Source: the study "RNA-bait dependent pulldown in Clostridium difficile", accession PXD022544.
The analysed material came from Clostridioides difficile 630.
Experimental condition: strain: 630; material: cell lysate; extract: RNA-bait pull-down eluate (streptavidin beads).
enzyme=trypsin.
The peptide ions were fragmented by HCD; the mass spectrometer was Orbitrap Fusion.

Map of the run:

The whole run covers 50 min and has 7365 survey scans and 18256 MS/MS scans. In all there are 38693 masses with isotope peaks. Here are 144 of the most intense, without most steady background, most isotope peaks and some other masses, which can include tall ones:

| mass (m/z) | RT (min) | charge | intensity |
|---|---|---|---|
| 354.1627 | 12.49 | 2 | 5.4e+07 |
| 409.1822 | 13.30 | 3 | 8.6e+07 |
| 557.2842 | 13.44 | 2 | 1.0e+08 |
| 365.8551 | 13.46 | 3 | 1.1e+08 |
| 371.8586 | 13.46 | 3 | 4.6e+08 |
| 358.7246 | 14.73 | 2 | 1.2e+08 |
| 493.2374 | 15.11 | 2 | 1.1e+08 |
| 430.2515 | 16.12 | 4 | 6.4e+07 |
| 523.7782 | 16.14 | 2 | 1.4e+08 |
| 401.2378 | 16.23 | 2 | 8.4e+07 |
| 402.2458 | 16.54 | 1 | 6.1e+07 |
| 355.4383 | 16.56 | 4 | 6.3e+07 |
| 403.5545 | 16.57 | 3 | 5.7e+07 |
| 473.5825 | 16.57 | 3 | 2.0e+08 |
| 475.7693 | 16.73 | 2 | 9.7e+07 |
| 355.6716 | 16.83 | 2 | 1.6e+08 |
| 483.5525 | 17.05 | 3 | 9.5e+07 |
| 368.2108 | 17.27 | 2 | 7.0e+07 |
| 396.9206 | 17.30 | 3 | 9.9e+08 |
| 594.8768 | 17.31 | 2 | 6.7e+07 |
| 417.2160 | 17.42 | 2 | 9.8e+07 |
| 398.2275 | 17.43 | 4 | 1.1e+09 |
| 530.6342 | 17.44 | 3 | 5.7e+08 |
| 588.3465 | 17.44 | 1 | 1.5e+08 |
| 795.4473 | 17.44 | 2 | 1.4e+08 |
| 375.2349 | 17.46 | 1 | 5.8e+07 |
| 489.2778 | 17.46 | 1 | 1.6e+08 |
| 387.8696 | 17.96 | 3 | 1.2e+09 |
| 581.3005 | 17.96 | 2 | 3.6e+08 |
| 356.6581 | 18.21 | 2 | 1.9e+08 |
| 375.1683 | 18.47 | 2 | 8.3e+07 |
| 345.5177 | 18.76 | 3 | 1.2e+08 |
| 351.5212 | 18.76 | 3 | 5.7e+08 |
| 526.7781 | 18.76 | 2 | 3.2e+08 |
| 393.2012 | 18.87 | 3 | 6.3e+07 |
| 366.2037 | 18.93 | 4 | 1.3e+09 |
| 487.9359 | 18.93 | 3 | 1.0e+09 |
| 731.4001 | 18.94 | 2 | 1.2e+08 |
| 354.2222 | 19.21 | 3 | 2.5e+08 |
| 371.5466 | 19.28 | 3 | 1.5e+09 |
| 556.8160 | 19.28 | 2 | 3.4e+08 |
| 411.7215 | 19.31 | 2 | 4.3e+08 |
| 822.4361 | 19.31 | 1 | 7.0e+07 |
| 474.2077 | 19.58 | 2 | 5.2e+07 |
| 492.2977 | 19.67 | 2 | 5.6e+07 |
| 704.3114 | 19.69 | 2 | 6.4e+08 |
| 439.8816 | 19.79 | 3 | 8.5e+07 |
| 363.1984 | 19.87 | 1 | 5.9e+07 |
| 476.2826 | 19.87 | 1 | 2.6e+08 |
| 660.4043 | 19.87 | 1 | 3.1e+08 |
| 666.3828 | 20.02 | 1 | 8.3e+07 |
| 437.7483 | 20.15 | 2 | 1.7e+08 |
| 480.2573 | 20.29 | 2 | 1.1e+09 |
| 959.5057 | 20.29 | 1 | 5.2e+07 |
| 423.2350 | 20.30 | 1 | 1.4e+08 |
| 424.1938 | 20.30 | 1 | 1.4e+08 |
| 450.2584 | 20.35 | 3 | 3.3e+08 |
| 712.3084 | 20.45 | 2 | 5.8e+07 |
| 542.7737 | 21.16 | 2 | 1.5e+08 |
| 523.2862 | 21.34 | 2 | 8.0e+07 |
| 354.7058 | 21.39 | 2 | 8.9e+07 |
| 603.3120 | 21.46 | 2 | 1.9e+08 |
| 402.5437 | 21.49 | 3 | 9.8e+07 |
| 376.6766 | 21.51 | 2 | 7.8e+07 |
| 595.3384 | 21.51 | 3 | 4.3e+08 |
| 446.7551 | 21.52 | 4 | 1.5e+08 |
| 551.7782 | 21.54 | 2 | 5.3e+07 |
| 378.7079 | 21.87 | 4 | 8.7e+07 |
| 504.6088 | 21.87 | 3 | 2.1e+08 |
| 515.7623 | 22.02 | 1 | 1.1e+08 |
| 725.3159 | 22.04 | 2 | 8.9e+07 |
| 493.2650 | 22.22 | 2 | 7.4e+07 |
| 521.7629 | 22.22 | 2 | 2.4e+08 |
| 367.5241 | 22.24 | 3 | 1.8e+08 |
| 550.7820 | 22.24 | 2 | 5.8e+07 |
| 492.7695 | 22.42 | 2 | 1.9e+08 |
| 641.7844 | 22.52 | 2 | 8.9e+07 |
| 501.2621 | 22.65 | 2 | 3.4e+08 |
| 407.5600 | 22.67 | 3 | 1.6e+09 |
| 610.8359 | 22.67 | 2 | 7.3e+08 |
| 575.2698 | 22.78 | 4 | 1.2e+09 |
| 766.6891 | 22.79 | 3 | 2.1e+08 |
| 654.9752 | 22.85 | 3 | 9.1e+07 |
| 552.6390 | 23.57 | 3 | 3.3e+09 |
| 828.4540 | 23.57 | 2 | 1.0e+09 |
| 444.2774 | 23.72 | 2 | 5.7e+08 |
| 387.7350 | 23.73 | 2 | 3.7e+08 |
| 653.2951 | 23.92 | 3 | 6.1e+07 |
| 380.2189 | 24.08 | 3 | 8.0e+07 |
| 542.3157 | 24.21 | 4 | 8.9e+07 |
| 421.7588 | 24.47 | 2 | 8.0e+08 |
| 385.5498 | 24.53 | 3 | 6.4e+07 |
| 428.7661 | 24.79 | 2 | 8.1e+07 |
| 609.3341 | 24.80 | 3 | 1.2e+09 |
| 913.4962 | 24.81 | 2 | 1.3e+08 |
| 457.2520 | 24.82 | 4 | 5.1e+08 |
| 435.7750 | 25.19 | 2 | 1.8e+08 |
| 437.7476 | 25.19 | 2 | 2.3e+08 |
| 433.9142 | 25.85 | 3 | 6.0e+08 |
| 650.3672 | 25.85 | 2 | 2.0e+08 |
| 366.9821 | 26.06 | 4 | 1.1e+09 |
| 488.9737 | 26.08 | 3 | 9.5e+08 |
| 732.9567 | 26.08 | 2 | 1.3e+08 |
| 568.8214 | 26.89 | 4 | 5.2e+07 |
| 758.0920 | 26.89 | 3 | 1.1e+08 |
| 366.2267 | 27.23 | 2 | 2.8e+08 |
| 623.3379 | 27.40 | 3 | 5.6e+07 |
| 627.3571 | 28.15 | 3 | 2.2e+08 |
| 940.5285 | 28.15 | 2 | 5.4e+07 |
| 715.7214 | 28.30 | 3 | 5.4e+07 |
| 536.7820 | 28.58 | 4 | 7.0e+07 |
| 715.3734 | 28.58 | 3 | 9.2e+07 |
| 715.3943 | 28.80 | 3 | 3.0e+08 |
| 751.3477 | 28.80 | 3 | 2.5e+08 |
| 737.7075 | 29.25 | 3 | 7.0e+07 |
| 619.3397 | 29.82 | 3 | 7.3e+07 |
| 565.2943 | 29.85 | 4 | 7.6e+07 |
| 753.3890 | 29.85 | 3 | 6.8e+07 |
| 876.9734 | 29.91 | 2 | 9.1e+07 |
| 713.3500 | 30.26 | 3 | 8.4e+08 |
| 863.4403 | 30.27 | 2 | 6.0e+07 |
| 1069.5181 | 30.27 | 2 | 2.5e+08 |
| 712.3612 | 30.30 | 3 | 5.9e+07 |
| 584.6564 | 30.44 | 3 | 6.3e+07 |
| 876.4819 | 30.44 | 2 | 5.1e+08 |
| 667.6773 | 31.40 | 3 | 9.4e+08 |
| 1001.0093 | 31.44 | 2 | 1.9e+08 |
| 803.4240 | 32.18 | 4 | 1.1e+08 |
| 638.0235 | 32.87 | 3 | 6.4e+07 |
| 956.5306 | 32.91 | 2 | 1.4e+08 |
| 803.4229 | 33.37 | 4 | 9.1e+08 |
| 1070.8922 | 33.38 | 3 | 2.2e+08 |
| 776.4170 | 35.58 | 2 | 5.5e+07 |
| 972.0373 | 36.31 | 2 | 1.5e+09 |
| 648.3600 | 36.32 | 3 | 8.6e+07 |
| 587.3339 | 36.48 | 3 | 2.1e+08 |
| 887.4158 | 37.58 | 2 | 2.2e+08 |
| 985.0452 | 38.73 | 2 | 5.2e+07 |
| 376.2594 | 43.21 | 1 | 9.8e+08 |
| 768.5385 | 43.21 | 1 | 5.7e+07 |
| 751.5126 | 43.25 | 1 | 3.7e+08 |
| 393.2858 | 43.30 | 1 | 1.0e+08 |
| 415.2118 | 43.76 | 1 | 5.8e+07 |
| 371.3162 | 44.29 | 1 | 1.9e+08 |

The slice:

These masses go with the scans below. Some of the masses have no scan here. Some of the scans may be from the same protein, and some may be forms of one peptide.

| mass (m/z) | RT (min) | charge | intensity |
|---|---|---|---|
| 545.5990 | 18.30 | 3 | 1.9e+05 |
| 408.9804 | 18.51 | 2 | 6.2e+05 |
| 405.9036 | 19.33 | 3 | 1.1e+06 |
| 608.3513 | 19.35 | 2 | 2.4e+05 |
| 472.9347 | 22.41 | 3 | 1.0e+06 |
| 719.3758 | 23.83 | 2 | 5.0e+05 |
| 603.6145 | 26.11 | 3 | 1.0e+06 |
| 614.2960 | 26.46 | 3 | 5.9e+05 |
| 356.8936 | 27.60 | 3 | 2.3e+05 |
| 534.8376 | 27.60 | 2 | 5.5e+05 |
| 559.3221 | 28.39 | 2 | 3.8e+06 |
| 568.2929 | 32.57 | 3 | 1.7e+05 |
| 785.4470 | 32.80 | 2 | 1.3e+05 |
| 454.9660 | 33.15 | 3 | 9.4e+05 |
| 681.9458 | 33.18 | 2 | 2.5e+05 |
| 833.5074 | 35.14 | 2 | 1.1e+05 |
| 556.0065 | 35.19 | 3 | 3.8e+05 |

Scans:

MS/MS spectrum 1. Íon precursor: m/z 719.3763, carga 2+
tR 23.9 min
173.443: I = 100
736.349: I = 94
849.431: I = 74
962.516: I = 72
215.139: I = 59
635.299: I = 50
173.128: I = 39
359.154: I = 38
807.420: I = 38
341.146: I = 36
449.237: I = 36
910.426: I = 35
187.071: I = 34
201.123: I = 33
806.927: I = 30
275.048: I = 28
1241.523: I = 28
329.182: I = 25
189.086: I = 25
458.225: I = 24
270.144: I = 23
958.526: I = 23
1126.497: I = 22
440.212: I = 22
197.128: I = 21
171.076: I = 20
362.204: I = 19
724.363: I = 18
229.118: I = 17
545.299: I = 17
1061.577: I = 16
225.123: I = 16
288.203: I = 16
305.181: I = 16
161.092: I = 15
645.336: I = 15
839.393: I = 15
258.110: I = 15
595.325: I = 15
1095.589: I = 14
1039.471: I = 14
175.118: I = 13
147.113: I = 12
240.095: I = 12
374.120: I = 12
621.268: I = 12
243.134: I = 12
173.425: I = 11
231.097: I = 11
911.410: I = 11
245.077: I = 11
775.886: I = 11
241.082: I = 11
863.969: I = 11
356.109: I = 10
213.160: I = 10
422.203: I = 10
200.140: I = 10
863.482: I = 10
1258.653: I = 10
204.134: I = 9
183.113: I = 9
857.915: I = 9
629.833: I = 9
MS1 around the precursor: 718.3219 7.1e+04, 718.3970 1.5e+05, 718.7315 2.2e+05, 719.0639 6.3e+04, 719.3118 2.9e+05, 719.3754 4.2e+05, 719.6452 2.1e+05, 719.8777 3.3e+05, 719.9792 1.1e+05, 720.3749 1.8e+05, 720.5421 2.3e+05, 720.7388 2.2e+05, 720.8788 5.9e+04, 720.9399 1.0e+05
Putative peptide: STSTVLITGESGTGK (firm, 99%)
Peak identities: 147.113 y1, 161.092 a2, 171.076 b2-H2O, 189.086 b2, 204.134 y2, 258.110 b3-H2O, 305.181 y3, 359.154 b4-H2O, 362.204 y4, 449.237 y5, 458.225 b5-H2O, 635.299 y7, 736.349 y8, 849.431 y9, 962.516 y10, 1061.577 y11
Likely also present: ELGEEEDINSEADEYREK, 3+, precursor 718.98. Ions: 243.134 b2, 724.363 y5, 839.393 y6, 910.426 y7, 1039.471 y8, 1126.497 y9

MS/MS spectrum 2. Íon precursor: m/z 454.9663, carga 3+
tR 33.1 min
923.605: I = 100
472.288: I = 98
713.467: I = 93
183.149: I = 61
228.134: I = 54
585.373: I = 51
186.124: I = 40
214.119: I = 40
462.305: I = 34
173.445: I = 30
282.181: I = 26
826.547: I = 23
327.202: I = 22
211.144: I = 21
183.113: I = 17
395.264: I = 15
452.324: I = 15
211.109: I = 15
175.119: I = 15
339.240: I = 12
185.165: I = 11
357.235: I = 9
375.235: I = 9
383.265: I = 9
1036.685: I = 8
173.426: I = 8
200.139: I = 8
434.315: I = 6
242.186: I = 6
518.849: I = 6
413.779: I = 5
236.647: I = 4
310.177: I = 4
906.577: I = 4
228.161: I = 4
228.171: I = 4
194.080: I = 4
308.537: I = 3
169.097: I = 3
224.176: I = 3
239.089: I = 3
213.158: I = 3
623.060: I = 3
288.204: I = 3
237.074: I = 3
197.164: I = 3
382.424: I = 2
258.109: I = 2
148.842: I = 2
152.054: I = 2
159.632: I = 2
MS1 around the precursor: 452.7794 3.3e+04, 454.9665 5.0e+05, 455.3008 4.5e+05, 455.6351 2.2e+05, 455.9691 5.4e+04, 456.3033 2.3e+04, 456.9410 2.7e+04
Putative peptide: LNVIPIKLPSLR (firm, 99%)
Peak identities: 175.119 y1, 183.149 IP-CO internal, 185.165 VI-CO internal, 186.124 NV-CO internal, 200.139 a2, 211.109 b2-NH3, 211.144 IP internal, 213.158 VI internal, 214.119 NV internal, 228.134 b2, 236.647 y4++, 242.186 IK internal, 288.204 y2, 310.177 b3-NH3, 327.202 b3, 339.240 PIK internal, 357.235 y6++, 375.235 y3, 413.779 y7++, 452.324 IPIK internal, 462.305 y8++, 472.288 y4, 518.849 y9++, 585.373 y5, 713.467 y6, 826.547 y7, 906.577 y8-NH3, 923.605 y8, 1036.685 y9

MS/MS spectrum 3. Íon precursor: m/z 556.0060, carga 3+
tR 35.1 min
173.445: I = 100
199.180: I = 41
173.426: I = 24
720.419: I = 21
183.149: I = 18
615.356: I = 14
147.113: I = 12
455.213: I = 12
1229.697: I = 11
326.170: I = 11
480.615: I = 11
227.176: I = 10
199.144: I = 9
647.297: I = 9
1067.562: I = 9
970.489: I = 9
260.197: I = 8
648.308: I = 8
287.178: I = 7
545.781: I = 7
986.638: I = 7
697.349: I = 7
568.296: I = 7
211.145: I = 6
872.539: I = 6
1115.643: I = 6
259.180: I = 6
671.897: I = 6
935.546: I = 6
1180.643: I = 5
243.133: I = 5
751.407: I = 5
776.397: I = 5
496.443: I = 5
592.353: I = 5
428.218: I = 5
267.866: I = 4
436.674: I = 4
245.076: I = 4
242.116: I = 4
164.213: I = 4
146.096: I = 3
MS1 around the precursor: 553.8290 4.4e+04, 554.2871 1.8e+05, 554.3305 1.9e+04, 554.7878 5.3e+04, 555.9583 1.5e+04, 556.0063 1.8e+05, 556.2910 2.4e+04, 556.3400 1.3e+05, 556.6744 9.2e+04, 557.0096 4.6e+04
Putative peptide: IIPLDELEKIEIIK (good, 90%)
Peak identities: 147.113 y1, 199.180 a2, 227.176 b2, 260.197 y2, 326.170 PLD internal, 455.213 PLDE internal, 480.615 y12+++, 568.296 PLDEL internal, 615.356 y10++, 671.897 y11++, 720.419 y12++, 872.539 y7, 1229.697 y10

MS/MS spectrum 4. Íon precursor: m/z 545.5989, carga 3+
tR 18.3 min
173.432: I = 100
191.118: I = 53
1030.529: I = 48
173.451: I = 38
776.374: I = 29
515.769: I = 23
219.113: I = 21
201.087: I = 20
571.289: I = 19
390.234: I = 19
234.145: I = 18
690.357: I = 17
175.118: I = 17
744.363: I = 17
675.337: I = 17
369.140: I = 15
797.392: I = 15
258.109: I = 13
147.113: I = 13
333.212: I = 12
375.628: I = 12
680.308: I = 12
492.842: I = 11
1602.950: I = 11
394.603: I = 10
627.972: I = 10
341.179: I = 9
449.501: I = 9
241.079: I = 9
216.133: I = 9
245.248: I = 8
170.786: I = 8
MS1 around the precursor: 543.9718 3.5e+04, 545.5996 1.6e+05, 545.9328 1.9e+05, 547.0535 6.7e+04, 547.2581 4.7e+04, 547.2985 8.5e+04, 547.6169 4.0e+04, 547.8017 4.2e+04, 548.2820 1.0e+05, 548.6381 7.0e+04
Putative peptide: FAEEQPDKYHGVSK (firm, 99%)
Peak identities: 147.113 y1, 191.118 a2, 201.087 AE internal, 216.133 y2-H2O, 219.113 b2, 234.145 y2, 258.109 EQ internal, 333.212 y3, 341.179 PDK internal, 390.234 y4, 515.769 y9++, 571.289 y10-NH3++, 690.357 y6, 744.363 y13++, 1030.529 y9

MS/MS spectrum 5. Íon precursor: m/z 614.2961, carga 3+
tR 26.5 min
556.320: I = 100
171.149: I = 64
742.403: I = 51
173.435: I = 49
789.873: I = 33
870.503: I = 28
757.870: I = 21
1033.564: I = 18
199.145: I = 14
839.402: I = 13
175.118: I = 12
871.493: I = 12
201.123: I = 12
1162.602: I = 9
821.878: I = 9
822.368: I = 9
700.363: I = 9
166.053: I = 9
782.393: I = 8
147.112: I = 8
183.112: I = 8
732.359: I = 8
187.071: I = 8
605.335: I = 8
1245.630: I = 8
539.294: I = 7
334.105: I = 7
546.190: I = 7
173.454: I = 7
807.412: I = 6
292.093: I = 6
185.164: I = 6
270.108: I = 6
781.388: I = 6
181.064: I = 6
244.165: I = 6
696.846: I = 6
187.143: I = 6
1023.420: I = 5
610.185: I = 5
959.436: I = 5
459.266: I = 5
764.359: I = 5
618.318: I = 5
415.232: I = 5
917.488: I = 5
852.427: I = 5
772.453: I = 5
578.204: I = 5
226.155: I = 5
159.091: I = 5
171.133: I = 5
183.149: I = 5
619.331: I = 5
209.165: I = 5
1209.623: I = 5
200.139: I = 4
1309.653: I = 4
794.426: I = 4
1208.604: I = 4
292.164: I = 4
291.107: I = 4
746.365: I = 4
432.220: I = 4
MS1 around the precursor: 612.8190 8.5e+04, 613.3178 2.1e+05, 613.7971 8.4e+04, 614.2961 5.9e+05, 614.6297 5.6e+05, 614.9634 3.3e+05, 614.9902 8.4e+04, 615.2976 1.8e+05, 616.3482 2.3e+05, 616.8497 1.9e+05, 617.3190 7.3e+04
Putative peptide: VVDAM[+15.9949]M[+15.9949]EYKWPGNIR (firm, 99%)
Peak identities: 159.091 immonium W, 171.149 a2, 175.118 y1, 187.071 DA internal, 199.145 b2, 292.164 YK internal, 334.105 DAM[+15.9949] internal, 459.266 y4, 539.294 y5-NH3, 556.320 y5, 732.359 y12-CH4SO++, 742.403 y6, 764.359 y12++, 789.873 y13-CH4SO++, 821.878 y13++, 870.503 y7, 1033.564 y8, 1162.602 y9, 1309.653 y10

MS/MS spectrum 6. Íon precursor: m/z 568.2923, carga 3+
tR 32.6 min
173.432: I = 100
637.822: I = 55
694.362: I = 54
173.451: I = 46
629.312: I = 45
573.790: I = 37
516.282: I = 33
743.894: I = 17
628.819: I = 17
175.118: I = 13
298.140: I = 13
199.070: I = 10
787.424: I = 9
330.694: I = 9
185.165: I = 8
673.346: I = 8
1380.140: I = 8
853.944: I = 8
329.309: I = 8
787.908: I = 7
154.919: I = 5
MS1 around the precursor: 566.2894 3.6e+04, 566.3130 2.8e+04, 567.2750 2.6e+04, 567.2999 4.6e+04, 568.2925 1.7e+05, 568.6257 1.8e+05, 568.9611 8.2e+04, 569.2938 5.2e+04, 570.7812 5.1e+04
Putative peptide: ESVIQDEIERELSR (firm, 99%)
Peak identities: 175.118 y1, 199.070 b2-H2O, 298.140 b3-H2O, 330.694 y5++, 516.282 y8++, 573.790 y9++, 628.819 y10-H2O++, 629.312 y10-NH3++, 637.822 y10++, 694.362 y11++, 743.894 y12++, 787.424 y13++

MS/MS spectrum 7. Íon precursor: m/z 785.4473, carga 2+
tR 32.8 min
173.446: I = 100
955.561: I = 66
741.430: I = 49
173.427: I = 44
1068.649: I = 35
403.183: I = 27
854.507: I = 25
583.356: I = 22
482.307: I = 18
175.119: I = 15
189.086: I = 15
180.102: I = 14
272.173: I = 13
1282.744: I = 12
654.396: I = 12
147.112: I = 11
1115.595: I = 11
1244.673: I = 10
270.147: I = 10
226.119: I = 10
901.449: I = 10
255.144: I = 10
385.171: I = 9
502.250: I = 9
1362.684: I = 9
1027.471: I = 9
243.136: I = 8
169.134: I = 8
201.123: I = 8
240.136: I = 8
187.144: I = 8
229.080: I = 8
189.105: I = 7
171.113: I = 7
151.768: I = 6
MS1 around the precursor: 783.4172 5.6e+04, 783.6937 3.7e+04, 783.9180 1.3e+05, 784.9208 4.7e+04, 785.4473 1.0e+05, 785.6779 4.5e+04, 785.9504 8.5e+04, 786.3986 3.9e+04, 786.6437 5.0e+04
Putative peptide: STVDVLTLSATPIPR (firm, 99%)
Peak identities: 175.119 y1, 189.086 b2, 201.123 TV internal, 255.144 y2-NH3, 270.147 b3-H2O, 272.173 y2, 385.171 b4-H2O, 403.183 b4, 482.307 y4, 502.250 b5, 583.356 y5, 654.396 y6, 741.430 y7, 854.507 y8, 955.561 y9, 1068.649 y10, 1282.744 y12

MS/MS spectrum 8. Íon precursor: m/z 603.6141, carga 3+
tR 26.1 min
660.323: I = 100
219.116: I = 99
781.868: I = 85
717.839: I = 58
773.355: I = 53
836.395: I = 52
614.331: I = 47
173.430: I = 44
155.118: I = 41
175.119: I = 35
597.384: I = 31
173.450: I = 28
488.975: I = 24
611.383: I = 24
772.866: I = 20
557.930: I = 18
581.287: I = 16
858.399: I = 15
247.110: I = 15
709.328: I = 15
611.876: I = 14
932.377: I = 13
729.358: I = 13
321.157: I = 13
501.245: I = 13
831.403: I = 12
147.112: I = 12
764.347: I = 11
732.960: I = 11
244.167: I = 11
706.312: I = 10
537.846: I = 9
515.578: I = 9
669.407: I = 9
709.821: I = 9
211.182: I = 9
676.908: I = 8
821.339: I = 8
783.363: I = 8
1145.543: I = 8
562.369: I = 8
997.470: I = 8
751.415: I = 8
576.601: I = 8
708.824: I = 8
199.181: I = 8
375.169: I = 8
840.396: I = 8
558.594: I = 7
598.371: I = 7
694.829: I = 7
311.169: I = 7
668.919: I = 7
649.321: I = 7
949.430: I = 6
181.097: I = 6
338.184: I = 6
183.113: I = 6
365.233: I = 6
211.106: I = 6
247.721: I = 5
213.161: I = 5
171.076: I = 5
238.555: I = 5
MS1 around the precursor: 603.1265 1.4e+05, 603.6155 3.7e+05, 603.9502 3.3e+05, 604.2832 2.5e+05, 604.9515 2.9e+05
Putative peptide: M[+15.9949]VQN[+0.9840]GTFREDLYYR (firm, 99%)
Peak identities: 175.119 y1, 183.113 b2-CH4SO, 219.116 a2, 247.110 b2, 311.169 b3-CH4SO, 321.157 y2-NH3, 338.184 y2, 375.169 b3, 501.245 y3, 581.287 y8++, 614.331 y4, 660.323 y10++, 708.824 y11-H2O++, 709.328 y11-NH3++, 717.839 y11++, 729.358 y5, 772.866 y12-H2O++, 773.355 y12-NH3++, 781.868 y12++, 831.403 y13++, 840.396 y6-H2O, 858.399 y6, 997.470 y7-NH3

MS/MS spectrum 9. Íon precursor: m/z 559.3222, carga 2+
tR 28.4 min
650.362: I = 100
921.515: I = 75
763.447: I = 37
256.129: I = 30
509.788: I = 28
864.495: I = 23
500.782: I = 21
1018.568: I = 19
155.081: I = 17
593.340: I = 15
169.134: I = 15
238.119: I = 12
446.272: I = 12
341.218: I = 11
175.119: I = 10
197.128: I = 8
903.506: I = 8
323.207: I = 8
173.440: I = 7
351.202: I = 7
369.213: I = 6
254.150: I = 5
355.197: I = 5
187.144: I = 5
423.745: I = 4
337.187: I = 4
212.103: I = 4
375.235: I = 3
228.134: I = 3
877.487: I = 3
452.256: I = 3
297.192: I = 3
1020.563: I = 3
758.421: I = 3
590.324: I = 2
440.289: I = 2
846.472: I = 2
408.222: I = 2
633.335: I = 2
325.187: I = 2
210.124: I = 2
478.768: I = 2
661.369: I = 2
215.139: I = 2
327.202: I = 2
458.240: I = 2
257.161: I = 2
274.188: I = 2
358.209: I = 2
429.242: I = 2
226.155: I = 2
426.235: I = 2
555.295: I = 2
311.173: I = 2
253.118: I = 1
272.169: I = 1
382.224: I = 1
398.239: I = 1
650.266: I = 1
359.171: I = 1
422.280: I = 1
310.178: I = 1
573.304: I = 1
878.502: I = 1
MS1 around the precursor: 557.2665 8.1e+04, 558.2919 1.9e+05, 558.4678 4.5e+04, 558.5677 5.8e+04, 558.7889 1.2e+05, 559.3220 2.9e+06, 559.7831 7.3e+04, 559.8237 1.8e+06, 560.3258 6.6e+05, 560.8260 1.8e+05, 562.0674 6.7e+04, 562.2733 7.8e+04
Putative peptide: no confident match

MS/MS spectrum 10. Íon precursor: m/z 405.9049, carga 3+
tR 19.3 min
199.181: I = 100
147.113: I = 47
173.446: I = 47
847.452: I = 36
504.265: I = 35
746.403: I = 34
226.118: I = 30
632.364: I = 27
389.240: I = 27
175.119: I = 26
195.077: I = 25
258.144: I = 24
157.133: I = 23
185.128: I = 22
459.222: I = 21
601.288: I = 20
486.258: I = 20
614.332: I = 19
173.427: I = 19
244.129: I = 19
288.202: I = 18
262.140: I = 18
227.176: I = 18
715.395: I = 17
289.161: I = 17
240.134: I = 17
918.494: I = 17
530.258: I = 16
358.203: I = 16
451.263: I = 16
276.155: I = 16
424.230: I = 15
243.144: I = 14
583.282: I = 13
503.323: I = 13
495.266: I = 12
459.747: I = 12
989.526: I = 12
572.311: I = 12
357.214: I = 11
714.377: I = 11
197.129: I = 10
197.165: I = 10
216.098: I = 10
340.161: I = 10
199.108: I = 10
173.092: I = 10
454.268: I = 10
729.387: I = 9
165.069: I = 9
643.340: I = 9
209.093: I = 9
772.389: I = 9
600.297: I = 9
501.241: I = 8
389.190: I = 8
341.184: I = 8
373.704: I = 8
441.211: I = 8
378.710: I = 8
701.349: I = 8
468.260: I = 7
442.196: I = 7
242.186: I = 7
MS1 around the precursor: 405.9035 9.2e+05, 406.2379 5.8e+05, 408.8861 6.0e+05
Putative peptide: IIAATNKDLEK (good, 85%); or ILAATNKDLEK (speculative, 15%)
Peak identities for the first candidate: 147.113 y1, 157.133 IA-CO internal, 173.092 AT internal, 185.128 IA internal, 199.181 a2, 216.098 TN internal, 227.176 b2, 243.144 NK internal, 244.129 KD internal, 258.144 y2-H2O, 276.155 y2, 357.214 KDL internal, 373.704 y6++, 389.240 y3, 424.230 y7++, 459.222 TNKD internal, 459.747 y8++, 486.258 y4-H2O, 495.266 y9++, 504.265 y4, 632.364 y5, 746.403 y6, 847.452 y7, 918.494 y8, 989.526 y9

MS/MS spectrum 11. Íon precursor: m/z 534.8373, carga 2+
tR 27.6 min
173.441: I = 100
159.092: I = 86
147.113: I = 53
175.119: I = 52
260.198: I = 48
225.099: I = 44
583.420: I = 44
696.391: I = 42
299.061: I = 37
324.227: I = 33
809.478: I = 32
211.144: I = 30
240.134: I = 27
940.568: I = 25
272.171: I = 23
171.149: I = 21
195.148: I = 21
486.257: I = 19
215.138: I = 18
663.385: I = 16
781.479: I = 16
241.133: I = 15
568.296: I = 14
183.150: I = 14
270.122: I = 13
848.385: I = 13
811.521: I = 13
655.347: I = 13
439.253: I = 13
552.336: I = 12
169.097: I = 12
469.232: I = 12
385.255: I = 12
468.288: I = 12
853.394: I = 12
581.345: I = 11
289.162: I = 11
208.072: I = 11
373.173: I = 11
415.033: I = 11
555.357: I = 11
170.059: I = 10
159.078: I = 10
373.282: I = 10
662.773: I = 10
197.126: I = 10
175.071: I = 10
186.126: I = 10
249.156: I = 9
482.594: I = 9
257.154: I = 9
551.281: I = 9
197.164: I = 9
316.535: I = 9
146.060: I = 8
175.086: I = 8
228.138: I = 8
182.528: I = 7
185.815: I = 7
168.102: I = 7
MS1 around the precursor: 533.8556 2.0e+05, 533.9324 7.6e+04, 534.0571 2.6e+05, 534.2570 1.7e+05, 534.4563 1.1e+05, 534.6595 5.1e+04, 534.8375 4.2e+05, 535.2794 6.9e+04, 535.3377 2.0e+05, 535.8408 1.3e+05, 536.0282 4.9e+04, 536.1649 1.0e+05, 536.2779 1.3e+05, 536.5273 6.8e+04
Putative peptide: KEDIPLIIK (firm, 99%)
Peak identities: 147.113 y1, 240.134 b2-H2O, 260.198 y2, 324.227 IPL internal, 373.173 b3, 373.282 y3, 439.253 DIPL internal, 469.232 b4-NH3, 486.257 b4, 583.420 y5, 696.391 b6, 781.479 a7, 809.478 b7, 811.521 y7, 940.568 y8

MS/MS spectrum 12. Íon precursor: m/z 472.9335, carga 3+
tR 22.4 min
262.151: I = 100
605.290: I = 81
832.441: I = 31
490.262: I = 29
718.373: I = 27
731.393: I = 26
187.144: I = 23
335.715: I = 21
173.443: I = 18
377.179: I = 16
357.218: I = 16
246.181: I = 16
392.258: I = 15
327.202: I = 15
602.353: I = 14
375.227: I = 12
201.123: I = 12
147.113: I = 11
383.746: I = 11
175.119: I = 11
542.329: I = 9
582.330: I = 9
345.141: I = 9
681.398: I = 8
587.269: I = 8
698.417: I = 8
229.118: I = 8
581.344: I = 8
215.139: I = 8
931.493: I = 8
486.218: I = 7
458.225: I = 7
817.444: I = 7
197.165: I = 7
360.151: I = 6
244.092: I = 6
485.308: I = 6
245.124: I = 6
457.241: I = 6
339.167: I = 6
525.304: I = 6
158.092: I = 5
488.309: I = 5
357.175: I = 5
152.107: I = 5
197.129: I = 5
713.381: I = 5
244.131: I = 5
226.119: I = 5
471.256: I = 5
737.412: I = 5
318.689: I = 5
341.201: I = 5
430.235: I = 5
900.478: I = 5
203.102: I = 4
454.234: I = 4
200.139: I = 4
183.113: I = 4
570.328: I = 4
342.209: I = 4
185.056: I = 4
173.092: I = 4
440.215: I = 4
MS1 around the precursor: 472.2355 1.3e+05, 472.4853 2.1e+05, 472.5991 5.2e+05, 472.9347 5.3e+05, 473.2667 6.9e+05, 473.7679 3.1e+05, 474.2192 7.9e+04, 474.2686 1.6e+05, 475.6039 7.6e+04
Putative peptide: KLDKNVIDIDSR selected as M+1 (firm, 99%)
Peak identities: 158.092 y1-NH3, 175.119 y1, 201.123 LD-CO internal, 229.118 LD internal, 244.131 DK internal, 245.124 y2-NH3, 262.151 y2, 327.202 NVI internal, 341.201 b6-NH3++, 357.218 b3, 360.151 y3-NH3, 377.179 y3, 457.241 y8-H2O++, 471.256 LDKN internal, 485.308 b4, 490.262 y4, 581.344 b5-H2O, 582.330 b5-NH3, 605.290 y5, 681.398 b6-NH3, 698.417 b6, 718.373 y6, 817.444 y7, 931.493 y8

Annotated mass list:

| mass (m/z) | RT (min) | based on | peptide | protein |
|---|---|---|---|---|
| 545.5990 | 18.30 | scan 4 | FAEEQPDKYHGVSK | dxs |
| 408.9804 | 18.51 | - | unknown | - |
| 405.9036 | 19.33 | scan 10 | IIAATNKDLEK | Sigma-54 interacting protein (Q17ZX8) |
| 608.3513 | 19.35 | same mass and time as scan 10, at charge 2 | IIAATNKDLEK | Sigma-54 interacting protein (Q17ZX8) |
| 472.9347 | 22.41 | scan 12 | KLDKNVIDIDSR selected as M+1 | Sigma-54 interacting protein (Q17ZX8) |
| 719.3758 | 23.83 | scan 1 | STSTVLITGESGTGK | Sigma-54 interacting protein (Q17ZX8) |
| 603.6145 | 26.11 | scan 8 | M[+15.9949]VQN[+0.9840]GTFREDLYYR | Sigma-54 interacting protein (Q17ZX8) |
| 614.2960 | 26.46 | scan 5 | VVDAM[+15.9949]M[+15.9949]EYKWPGNIR | Sigma-54 interacting protein (Q17ZX8) |
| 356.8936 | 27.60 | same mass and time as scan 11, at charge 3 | KEDIPLIIK | Sigma-54 interacting protein (Q17ZX8) |
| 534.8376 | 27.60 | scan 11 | KEDIPLIIK | Sigma-54 interacting protein (Q17ZX8) |
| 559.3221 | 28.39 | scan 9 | unknown | - |
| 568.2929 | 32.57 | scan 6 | ESVIQDEIERELSR | mfd |
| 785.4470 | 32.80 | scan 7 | STVDVLTLSATPIPR | mfd |
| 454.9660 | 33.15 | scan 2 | LNVIPIKLPSLR | Sigma-54 interacting protein (Q17ZX8) |
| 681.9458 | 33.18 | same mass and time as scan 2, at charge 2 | LNVIPIKLPSLR | Sigma-54 interacting protein (Q17ZX8) |
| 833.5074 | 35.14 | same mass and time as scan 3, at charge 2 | IIPLDELEKIEIIK | Sigma-54 interacting protein (Q17ZX8) |
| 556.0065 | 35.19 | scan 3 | IIPLDELEKIEIIK | Sigma-54 interacting protein (Q17ZX8) |

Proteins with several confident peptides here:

- Scans 1, 2, 3, 5, 8, 10, 11 and 12: 8 peptides of Sigma-54 interacting protein (CD630_32330, Q17ZX8). These scans cover residues 300-314, 417-453, 456-464, 473-499 and 541-554 of its 591 residues.
- Scans 6 and 7: 2 peptides of Transcription-repair-coupling factor (mfd, Q181A0). These scans cover residues 762-776 and 810-823 of its 1128 residues.